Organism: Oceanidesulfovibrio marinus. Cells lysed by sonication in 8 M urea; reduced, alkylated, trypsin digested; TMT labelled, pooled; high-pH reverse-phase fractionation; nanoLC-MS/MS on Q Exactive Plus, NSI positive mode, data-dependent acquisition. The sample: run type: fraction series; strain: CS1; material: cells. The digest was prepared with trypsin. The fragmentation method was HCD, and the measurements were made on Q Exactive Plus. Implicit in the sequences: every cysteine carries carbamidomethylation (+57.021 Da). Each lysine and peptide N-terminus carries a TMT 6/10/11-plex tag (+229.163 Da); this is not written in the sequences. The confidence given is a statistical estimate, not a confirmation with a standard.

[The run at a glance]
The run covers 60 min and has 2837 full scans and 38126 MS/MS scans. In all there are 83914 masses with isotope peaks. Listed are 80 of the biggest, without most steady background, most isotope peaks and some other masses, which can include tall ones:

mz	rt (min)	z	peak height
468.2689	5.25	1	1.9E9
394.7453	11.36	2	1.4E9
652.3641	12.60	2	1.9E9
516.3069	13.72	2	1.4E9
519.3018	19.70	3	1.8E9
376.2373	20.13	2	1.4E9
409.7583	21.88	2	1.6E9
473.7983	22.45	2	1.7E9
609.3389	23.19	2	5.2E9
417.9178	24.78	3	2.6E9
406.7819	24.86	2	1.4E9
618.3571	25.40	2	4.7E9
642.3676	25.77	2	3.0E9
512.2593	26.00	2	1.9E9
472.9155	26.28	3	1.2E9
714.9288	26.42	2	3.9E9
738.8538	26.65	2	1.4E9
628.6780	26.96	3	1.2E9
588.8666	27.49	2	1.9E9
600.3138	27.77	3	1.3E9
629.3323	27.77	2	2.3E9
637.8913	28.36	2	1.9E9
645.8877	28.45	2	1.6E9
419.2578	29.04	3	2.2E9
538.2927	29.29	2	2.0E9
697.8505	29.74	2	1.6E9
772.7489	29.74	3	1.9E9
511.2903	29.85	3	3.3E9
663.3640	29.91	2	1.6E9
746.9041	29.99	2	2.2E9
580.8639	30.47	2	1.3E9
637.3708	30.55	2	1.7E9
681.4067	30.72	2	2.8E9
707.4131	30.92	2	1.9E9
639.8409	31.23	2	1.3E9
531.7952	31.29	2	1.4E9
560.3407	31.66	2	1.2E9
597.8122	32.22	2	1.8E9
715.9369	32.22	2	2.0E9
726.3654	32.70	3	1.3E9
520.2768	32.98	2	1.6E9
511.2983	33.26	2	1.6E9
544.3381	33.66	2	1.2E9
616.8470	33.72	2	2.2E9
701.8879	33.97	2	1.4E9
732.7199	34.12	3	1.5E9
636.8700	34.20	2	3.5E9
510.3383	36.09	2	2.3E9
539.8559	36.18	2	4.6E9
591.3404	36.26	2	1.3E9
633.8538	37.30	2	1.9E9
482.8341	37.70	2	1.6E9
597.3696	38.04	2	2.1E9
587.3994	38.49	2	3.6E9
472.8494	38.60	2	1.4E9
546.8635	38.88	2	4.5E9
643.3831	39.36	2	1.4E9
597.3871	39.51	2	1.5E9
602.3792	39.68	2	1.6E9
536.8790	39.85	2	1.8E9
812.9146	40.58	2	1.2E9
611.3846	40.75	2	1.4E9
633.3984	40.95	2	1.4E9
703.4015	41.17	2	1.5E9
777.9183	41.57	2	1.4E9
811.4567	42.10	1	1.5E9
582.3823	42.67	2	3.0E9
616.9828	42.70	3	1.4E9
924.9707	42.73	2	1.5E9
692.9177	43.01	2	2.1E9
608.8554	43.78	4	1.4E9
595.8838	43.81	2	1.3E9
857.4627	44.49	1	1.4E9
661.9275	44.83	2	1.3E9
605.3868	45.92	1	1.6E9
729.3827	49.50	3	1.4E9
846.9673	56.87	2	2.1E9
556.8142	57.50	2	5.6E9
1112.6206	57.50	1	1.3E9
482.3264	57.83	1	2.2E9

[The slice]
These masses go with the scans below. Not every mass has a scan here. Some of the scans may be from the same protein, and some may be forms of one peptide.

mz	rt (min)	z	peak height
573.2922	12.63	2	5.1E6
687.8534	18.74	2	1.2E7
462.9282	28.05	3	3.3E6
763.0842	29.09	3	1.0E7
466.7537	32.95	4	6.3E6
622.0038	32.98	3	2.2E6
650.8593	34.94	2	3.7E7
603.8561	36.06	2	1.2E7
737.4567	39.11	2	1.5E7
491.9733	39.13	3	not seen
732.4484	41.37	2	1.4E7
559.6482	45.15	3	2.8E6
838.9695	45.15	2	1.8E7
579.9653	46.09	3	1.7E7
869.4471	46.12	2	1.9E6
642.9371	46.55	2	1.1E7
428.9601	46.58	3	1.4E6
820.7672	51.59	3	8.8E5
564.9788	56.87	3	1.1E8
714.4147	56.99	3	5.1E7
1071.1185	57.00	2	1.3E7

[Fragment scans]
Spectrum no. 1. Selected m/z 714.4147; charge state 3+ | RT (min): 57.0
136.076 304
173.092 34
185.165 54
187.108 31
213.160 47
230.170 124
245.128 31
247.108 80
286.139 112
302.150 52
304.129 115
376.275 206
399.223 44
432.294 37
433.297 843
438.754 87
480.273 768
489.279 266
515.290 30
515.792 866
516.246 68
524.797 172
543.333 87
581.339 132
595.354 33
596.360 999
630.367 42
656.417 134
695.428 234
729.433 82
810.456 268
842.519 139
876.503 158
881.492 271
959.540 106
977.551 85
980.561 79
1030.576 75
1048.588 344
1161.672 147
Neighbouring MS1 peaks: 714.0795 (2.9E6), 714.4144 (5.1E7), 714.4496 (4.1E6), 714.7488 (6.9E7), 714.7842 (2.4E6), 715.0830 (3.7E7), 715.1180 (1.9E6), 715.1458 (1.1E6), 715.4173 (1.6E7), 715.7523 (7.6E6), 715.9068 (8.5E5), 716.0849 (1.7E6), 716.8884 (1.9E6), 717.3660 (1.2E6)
Marked peaks:
  596.360 y3
  433.297 y2
  1048.588 b8
  136.076 immonium Y
  881.492 y6
  810.456 y5
  695.428 y4
  376.275 y1
  876.503 b6
  1161.672 b9
  656.417 b4
  230.170 cleaved tag
  286.139 int. VAD
  959.540 b7-H2O
  543.333 b3
  977.551 b7
  980.561 y7
  1030.576 b8-H2O
  185.165 int. LV-CO
  213.160 int. LV
  399.223 int. LVAD
  173.092 int. TA
Rank 1: LAELGYTALVADVYGK, probability 99%
Protein: Dienelactone hydrolase family protein (E8L03_00485, A0ABX6NKI5)

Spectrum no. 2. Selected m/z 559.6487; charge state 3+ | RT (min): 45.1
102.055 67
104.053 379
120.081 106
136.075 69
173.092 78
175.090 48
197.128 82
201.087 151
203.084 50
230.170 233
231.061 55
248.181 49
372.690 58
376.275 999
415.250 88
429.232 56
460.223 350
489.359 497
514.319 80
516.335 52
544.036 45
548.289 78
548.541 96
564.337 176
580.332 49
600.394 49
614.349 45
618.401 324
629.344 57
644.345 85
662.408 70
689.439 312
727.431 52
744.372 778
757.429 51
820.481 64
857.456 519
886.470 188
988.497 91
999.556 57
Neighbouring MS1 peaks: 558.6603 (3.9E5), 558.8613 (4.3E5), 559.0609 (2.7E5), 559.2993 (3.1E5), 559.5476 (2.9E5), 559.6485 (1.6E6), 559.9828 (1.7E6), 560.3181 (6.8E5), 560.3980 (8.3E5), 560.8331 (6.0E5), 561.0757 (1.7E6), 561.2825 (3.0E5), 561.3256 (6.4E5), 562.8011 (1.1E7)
Marked peaks:
  376.275 y1
  744.372 b5
  857.456 b6
  489.359 y2
  104.053 immonium M
  618.401 y3
  689.439 y4
  230.170 cleaved tag
  201.087 int. AE
  988.497 b7
  415.250 b2
  514.319 b3
  173.092 int. AE-CO
  102.055 immonium E
  820.481 y5
  629.344 b4
  231.061 int. DD
  203.084 int. MA
  600.394 y3-H2O
  175.090 int. MA-CO
Rank 1: GQVDDLMAEIK, probability 99%
Protein: UvrABC system protein B (uvrB, A0A6P1ZIX3)

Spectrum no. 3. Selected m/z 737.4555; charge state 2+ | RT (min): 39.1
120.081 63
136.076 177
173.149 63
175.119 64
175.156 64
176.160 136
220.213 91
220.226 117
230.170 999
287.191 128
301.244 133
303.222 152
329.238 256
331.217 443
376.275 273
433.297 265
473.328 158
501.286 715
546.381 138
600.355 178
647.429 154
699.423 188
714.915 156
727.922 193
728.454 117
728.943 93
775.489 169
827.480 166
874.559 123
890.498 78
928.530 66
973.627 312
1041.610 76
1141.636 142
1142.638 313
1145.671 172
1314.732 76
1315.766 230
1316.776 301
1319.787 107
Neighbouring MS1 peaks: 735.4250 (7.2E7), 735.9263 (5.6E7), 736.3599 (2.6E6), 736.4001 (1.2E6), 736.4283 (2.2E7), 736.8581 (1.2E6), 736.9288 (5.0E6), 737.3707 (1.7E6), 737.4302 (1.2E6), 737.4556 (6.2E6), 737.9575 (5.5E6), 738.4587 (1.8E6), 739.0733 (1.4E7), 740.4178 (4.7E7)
Marked peaks:
  230.170 cleaved tag
  501.286 b3
  973.627 y7
  376.275 y1
  433.297 y2
  329.238 b1
  699.423 b5
  600.355 b4
  1145.671 y9
  775.489 y5
  827.480 b6
  647.429 y4
  546.381 y3
  301.244 a1
  874.559 y6
  728.454 precursor-H2O++
  728.943 precursor-NH3++
  1041.610 b8
  928.530 b7
Rank 1: VGDVVQTLGK, probability 99%
Protein: Mechanosensitive ion channel family protein (DQK91_15825, A0A6P1ZDD9)

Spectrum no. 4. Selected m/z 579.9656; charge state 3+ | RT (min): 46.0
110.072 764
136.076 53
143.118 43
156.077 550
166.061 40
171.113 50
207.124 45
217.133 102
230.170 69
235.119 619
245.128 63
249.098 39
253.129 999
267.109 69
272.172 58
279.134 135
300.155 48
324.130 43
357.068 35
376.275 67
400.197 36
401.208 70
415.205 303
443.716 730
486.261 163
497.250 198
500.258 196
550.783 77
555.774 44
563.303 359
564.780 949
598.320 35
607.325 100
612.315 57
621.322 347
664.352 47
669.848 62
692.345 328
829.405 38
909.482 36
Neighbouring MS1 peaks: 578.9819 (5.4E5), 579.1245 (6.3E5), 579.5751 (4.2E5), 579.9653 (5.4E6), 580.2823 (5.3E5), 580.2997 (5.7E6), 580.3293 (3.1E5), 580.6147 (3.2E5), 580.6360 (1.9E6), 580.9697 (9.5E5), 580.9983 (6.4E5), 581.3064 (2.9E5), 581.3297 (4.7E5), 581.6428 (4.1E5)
Marked peaks:
  253.129 y2
  564.780 b8++
  110.072 immonium H
  443.716 b6++
  235.119 y2-H2O
  156.077 y1
  563.303 b3
  621.322 b9++
  692.345 b4
  415.205 b5++
  497.250 y4
  500.258 b7++
  217.133 int. PF-CO
  267.109 int. EH
  230.170 cleaved tag
  245.128 int. PF
  669.848 b10++
  612.315 b9-H2O++
  171.113 int. GI
  300.155 int. GIE
  664.352 a4
  555.774 b8-H2O++
  324.130 int. EHG
  143.118 int. GI-CO
  249.098 int. EH-H2O
  829.405 b5
  909.482 y8
  400.197 y3
Rank 1: AFDEHGIEIPFPH, probability 99%
Protein: Mechanosensitive ion channel family protein (DQK91_15825, A0A6P1ZDD9)

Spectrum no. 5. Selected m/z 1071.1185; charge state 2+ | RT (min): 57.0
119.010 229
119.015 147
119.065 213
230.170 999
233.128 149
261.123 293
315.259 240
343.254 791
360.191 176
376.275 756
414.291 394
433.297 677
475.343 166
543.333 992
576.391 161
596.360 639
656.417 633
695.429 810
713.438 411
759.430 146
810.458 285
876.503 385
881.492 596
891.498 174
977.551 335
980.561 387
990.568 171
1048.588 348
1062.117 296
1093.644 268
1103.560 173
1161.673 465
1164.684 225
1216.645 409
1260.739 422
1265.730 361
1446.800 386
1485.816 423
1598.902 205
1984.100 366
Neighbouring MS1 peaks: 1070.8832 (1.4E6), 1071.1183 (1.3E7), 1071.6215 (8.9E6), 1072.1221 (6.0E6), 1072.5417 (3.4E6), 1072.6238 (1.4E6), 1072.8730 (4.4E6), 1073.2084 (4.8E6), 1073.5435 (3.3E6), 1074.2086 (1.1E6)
The same neutral mass as scan 1, in a different charge state and at about the same time. Recurring here: that scan's b9, y1, y2, y3, y4, y5, y6 and y7.
Marked peaks:
  230.170 cleaved tag
  543.333 b3
  695.429 y4
  343.254 b1
  376.275 y1
  433.297 y2
  596.360 y3
  656.417 b4
  881.492 y6
  1161.673 b9
  1485.816 y12
  1260.739 b10
  713.438 b5
  414.291 b2
  980.561 y7
  1446.800 b12
  876.503 b6
  1265.730 y10
  1048.588 b8
  977.551 b7
  1062.117 precursor-H2O++
  810.458 y5
  1093.644 y8
  315.259 a1
  1164.684 y9
  1598.902 y13
Rank 1: LAELGYTALVADVYGK, probability 99%
Protein: Dienelactone hydrolase family protein (E8L03_00485, A0ABX6NKI5)

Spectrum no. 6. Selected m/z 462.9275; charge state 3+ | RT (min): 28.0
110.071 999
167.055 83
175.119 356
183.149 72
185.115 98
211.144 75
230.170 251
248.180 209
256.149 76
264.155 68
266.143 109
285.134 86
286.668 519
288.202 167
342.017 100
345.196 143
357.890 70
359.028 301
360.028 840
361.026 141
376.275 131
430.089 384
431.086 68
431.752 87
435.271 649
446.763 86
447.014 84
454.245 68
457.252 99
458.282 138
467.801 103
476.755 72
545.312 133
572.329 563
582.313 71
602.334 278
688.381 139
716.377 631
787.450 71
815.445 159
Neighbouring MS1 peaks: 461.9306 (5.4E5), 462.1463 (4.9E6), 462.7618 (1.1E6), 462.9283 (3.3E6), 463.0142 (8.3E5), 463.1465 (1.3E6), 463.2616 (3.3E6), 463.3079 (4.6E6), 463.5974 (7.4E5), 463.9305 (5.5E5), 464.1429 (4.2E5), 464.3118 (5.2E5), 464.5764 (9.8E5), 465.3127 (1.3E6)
Marked peaks:
  110.071 immonium H
  435.271 y3
  716.377 b5
  572.329 y4
  286.668 y4++
  175.119 y1
  602.334 b4
  230.170 cleaved tag
  288.202 y2
  815.445 b6
  345.196 b1
  688.381 a5
  458.282 b2
  545.312 b3
  457.252 precursor-NH3+++
  285.134 int. HF
  476.755 b7++
  787.450 a6
Rank 1: DLSGNVHFIR, probability 99%
Protein: Mechanosensitive ion channel family protein (DQK91_15825, A0A6P1ZDD9)

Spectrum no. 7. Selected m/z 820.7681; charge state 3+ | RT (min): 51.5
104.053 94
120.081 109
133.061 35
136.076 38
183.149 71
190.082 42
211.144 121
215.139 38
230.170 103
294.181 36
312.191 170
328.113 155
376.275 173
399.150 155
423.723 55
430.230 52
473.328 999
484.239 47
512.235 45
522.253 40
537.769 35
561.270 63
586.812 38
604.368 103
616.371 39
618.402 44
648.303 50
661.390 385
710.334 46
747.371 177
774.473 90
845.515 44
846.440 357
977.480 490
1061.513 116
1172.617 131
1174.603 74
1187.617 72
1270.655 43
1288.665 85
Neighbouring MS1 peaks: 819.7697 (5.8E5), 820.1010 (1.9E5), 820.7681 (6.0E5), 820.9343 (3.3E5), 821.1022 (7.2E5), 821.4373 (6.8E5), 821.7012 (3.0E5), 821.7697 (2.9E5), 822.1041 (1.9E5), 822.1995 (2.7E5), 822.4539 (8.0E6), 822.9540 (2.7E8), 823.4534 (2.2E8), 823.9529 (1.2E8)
Marked peaks:
  473.328 y2
  977.480 b7
  661.390 y4
  846.440 b6
  747.371 b5
  376.275 y1
  312.191 int. PLT
  399.150 int. PDDA
  328.113 int. PDD
  1172.617 y9
  211.144 int. PL
  230.170 cleaved tag
  604.368 y3
  104.053 immonium M
  774.473 y5
  1288.665 b10
  1187.617 b9
  183.149 int. PL-CO
  561.270 b3
  648.303 b4
  512.235 int. PDDAL
  845.515 y6
  1270.655 b10-H2O
  215.139 int. LT
  586.812 y9++
  294.181 int. PLT-H2O
Rank 1: TDDSVVMPLTPDDALGMPK, probability 99%
Protein: Carbamoyltransferase (hypF, A0ABX6NK27)

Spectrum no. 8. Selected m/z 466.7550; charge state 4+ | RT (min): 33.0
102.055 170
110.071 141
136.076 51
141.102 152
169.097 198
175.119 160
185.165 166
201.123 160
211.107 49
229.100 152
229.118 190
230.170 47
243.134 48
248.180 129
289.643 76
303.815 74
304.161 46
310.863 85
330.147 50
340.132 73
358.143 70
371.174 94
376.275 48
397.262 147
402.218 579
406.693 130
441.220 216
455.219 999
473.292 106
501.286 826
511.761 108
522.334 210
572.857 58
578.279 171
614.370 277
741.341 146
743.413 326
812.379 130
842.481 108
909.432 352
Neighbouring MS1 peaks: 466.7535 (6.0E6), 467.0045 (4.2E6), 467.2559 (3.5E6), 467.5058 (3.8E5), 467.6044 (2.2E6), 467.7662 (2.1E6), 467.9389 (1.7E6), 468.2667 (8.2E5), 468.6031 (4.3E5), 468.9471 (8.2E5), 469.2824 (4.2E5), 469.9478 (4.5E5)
Marked peaks:
  455.219 y7++
  501.286 b3
  402.218 b2
  909.432 y7
  743.413 b5
  614.370 b4
  441.220 y3
  169.097 int. PA
  229.118 int. EV
  578.279 y4
  102.055 immonium E
  175.119 y1
  201.123 int. EV-CO
  141.102 int. PA-CO
  741.341 y5
  110.071 immonium H
  406.693 y6++
  812.379 y6
  511.761 y8++
  842.481 b6
  473.292 a3
  371.174 y5++
  289.643 y4++
  303.815 y7+++
  136.076 immonium Y
  211.107 int. EV-H2O
  243.134 int. LE
  230.170 cleaved tag
  304.161 y2
Rank 1: GDVLEVIPAYHHER, probability 99%
Protein: UvrABC system protein B (uvrB, A0A6P1ZIX3)

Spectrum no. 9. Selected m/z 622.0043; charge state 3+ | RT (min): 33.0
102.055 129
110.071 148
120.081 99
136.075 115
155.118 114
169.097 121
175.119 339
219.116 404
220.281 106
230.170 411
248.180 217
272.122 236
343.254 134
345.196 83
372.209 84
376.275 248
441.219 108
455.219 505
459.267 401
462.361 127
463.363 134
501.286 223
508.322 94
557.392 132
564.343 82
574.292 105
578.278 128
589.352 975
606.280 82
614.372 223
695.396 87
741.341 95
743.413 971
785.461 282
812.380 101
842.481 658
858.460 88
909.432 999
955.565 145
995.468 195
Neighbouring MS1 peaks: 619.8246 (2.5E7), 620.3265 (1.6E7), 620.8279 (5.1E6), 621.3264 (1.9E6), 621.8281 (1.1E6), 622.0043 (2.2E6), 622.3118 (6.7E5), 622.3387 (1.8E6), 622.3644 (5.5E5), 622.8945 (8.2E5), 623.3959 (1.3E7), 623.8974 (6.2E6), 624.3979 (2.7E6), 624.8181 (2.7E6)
The same neutral mass as scan 8, at another charge and at about the same time. Recurring here: that scan's b6, y1, y3, y4, y5, y6, y7 and y7++.
Marked peaks:
  909.432 y7
  743.413 b5
  842.481 b6
  455.219 y7++
  230.170 cleaved tag
  175.119 y1
  501.286 b3
  614.372 b4
  110.071 immonium H
  955.565 b7
  102.055 immonium E
  578.278 y4
  169.097 int. PA
  136.075 immonium Y
  441.219 y3
  812.380 y6
  741.341 y5
  606.280 int. PAYHH
Rank 1: GDVLEVIPAYHHER, probability 99%
Protein: UvrABC system protein B (uvrB, A0A6P1ZIX3)

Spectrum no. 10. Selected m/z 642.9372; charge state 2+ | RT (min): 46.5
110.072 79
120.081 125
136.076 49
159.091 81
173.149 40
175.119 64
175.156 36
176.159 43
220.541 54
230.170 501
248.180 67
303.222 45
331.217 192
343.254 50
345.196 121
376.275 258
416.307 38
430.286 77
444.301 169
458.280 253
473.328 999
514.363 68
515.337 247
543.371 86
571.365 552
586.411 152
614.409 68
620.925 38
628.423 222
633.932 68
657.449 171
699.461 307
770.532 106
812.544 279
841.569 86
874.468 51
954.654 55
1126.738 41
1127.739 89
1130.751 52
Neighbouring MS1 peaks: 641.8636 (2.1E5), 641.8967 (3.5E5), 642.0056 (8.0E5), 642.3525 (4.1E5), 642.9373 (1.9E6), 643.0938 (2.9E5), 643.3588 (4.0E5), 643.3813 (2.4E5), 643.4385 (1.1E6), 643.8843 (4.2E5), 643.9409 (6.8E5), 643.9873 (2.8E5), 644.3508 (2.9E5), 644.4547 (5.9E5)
Marked peaks:
  473.328 y2
  230.170 cleaved tag
  699.461 b5
  812.544 b6
  376.275 y1
  515.337 b3
  628.423 b4
  331.217 b1
  657.449 y4
  444.301 b2
  586.411 y3
  770.532 y5
  841.569 y6
  633.932 precursor-H2O++
  954.654 y7
  303.222 a1
  416.307 a2
Rank 1: TLALALPK, probability 99%
Protein: Carbamoyltransferase (hypF, A0ABX6NK27)

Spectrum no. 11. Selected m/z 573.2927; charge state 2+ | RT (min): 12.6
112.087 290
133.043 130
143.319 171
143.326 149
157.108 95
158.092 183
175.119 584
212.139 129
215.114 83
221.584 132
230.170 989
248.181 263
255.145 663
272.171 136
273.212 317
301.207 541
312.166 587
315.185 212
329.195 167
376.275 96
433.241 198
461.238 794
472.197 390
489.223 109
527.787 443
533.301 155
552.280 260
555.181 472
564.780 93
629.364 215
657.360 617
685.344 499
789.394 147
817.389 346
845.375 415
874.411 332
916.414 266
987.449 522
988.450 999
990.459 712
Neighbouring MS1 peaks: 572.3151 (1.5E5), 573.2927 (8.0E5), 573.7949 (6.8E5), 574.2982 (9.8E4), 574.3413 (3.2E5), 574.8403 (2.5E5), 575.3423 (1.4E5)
Marked peaks:
  230.170 cleaved tag
  461.238 b2
  255.145 y2-NH3
  657.360 b4
  312.166 y3-NH3
  175.119 y1
  301.207 b1
  685.344 y6
  845.375 y7
  472.197 y4-NH3
  817.389 b5
  874.411 b6
  273.212 a1
  112.087 immonium R-NH3
  629.364 a4
  433.241 a2
  158.092 y1-NH3
  329.195 y3
  789.394 a5
  272.171 y2
  133.043 immonium C(cam)
  489.223 y4
  157.108 y1-H2O
  564.780 precursor-NH3++
Rank 1: ACPVCGPR, probability 99%
Protein: Carbamoyltransferase (hypF, A0ABX6NK27)

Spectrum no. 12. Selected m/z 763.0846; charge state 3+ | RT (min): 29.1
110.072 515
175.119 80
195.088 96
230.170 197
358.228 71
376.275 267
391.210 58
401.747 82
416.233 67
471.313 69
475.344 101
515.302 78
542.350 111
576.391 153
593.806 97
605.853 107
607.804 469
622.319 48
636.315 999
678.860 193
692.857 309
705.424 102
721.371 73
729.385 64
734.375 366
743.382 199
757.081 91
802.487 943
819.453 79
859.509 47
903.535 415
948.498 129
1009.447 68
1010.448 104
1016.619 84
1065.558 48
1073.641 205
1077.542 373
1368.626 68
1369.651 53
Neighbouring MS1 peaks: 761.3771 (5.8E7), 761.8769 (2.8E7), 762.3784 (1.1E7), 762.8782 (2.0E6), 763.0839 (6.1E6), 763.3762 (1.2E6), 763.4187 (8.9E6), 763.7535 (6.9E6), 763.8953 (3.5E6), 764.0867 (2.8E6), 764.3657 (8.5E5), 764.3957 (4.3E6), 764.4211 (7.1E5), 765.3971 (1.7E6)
Marked peaks:
  636.315 b9++
  802.487 y5
  110.072 immonium H
  607.804 b8++
  903.535 y6
  1077.542 b7
  734.375 b11-H2O++
  692.857 b10++
  376.275 y1
  1073.641 y8
  743.382 b11++
  230.170 cleaved tag
  576.391 y3
  948.498 b6
  542.350 b3
  605.853 y9++
  475.344 y2
  195.088 int. HG
  757.081 precursor-H2O+++
  1016.619 y7
  401.747 y5++
  819.453 b5
  358.228 b1
  471.313 b2
Rank 1: QLAYNEEHGITPETVK, probability 99%
Protein: UvrABC system protein B (uvrB, A0A6P1ZIX3)

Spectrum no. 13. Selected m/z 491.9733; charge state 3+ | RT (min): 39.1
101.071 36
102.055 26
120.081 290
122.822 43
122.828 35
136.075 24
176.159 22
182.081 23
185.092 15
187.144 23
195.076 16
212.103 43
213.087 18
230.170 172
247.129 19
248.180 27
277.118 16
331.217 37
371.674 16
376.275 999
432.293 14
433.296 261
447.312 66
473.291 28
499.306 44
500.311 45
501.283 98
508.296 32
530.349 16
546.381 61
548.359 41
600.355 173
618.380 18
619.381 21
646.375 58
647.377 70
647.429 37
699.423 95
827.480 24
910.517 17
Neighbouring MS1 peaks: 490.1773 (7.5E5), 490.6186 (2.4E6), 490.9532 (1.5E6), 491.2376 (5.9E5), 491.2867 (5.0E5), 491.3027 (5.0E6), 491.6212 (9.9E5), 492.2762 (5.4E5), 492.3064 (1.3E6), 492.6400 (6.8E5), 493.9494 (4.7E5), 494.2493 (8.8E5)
Same neutral mass as scan 3, in a different charge state and at about the same time. The peaks in common include scan 3's b3, b4, b5, b6, y1, y2, y3 and y4.
Marked peaks:
  376.275 y1
  433.296 y2
  600.355 b4
  230.170 cleaved tag
  501.283 b3
  699.423 b5
  546.381 y3
  647.429 y4
  101.071 immonium Q
  473.291 a3
  827.480 b6
  910.517 b7-H2O
Rank 1: VGDVVQTLGK, probability 99%
Protein: Mechanosensitive ion channel family protein (DQK91_15825, A0A6P1ZDD9)

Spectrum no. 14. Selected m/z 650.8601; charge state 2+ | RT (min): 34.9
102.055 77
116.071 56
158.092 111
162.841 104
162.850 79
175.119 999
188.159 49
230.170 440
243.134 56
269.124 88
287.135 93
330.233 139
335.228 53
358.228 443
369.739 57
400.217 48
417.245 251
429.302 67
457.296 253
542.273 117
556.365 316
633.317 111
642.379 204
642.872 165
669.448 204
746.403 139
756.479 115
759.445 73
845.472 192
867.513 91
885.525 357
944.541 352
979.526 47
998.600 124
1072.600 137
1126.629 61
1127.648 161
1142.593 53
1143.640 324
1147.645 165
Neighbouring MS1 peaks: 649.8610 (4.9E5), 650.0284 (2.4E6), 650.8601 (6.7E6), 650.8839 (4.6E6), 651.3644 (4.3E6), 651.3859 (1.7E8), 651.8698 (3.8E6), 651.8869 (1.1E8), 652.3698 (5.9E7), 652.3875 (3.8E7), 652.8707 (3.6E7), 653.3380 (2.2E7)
Marked peaks:
  175.119 y1
  230.170 cleaved tag
  542.273 y4
  158.092 y1-NH3
  102.055 immonium E
  759.445 b5
  979.526 b7
Rank 1: STLVEYGFR, probability 60%; another sequence or form, probability 40%
Protein: UvrABC system protein B (uvrB, A0A6P1ZIX3), if the peptide is right
Likely also present: QVVLSELER/2 at m/z 651.39, with y3 417.245, b2 457.296, b3 556.365, y5 633.317, b4 669.448, y6 746.403, b5 756.479, y7 845.472, b6 885.525, y8 944.541, b8 1127.648

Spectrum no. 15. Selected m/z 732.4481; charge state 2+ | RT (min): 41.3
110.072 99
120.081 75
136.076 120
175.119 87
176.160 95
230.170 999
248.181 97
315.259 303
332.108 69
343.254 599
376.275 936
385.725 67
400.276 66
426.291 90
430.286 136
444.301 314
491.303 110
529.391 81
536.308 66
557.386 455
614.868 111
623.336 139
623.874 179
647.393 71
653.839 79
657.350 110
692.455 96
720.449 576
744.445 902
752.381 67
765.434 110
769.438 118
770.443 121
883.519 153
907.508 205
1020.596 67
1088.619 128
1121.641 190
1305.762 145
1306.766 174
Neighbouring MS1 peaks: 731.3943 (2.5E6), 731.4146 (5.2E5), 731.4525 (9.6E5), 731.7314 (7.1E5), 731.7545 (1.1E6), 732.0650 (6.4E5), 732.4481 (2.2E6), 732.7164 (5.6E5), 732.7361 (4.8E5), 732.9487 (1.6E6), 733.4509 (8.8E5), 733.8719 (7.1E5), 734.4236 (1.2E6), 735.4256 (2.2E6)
Marked peaks:
  230.170 cleaved tag
  376.275 y1
  744.445 y5
  343.254 b1
  720.449 b4
  557.386 b3
  444.301 b2
  315.259 a1
  907.508 y6
  1121.641 y8
  1088.619 b8
  136.076 immonium Y
  491.303 y2
  692.455 a4
  426.291 b2-H2O
  529.391 a3
  647.393 y4
  1020.596 y7
Rank 1: ITLYPGVDK, probability 99%
Protein: Mechanosensitive ion channel family protein (DQK91_15825, A0A6P1ZDD9)

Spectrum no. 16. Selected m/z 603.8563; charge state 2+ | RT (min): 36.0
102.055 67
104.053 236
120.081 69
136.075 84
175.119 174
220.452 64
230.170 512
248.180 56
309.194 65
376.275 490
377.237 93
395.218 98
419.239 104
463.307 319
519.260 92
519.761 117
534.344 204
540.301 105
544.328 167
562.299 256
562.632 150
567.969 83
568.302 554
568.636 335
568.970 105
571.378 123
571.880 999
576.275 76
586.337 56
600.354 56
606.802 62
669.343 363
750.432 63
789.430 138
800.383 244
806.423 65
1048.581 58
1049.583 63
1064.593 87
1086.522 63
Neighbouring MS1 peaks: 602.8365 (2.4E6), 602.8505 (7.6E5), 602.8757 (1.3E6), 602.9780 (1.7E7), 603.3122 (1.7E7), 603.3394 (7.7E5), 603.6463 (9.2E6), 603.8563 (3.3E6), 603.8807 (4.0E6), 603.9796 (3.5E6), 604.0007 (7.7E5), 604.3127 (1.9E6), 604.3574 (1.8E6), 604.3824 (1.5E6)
Marked peaks:
  230.170 cleaved tag
  175.119 y1
  377.237 b1
  120.081 immonium F
  806.423 b6
Rank 1: FGDSAVIIR, probability 60%; another sequence or form, probability 40%
Protein: Mechanosensitive ion channel family protein (DQK91_15825, A0A6P1ZDD9), if the peptide is right

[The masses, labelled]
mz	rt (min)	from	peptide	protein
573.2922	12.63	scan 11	ACPVCGPR	hypF
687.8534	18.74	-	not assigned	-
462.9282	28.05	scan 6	DLSGNVHFIR	Mechanosensitive ion channel family protein (A0A6P1ZDD9)
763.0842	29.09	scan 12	QLAYNEEHGITPETVK	uvrB
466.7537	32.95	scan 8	GDVLEVIPAYHHER	uvrB
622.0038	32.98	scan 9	GDVLEVIPAYHHER	uvrB
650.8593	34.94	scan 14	STLVEYGFR (uncertain)	uvrB, if the peptide is right
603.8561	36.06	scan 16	FGDSAVIIR (uncertain)	Mechanosensitive ion channel family protein (A0A6P1ZDD9), if the peptide is right
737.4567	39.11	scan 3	VGDVVQTLGK	Mechanosensitive ion channel family protein (A0A6P1ZDD9)
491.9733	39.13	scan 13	VGDVVQTLGK	Mechanosensitive ion channel family protein (A0A6P1ZDD9)
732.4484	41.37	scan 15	ITLYPGVDK	Mechanosensitive ion channel family protein (A0A6P1ZDD9)
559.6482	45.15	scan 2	GQVDDLMAEIK	uvrB
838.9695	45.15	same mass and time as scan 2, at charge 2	GQVDDLMAEIK	uvrB
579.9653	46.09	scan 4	AFDEHGIEIPFPH	Mechanosensitive ion channel family protein (A0A6P1ZDD9)
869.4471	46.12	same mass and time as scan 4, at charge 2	AFDEHGIEIPFPH	Mechanosensitive ion channel family protein (A0A6P1ZDD9)
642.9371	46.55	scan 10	TLALALPK	hypF
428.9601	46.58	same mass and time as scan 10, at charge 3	TLALALPK	hypF
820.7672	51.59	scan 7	TDDSVVMPLTPDDALGMPK	hypF
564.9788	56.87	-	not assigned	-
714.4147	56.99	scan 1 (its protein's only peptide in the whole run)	LAELGYTALVADVYGK	Dienelactone hydrolase family protein (A0ABX6NKI5) (rests on one peptide)
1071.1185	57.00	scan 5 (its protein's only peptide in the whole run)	LAELGYTALVADVYGK	Dienelactone hydrolase family protein (A0ABX6NKI5) (rests on one peptide)

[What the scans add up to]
- Scans 2, 8, 9 and 12: 3 peptides of UvrABC system protein B (uvrB, A0A6P1ZIX3). These scans cover residues 197-210, 430-440 and 575-590 of its 675 residues. Scan 14 may belong here too.
- Scans 3, 4, 6, 13 and 15: 4 peptides of Mechanosensitive ion channel family protein (DQK91_15825, A0A6P1ZDD9). These scans cover residues 141-150, 166-175 and 272-293 of its 311 residues. Scan 16 may belong here too.
- Scans 7, 10 and 11: 3 peptides of Carbamoyltransferase (hypF, A0ABX6NK27). These scans cover residues 190-197, 388-406 and 756-763 of its 801 residues.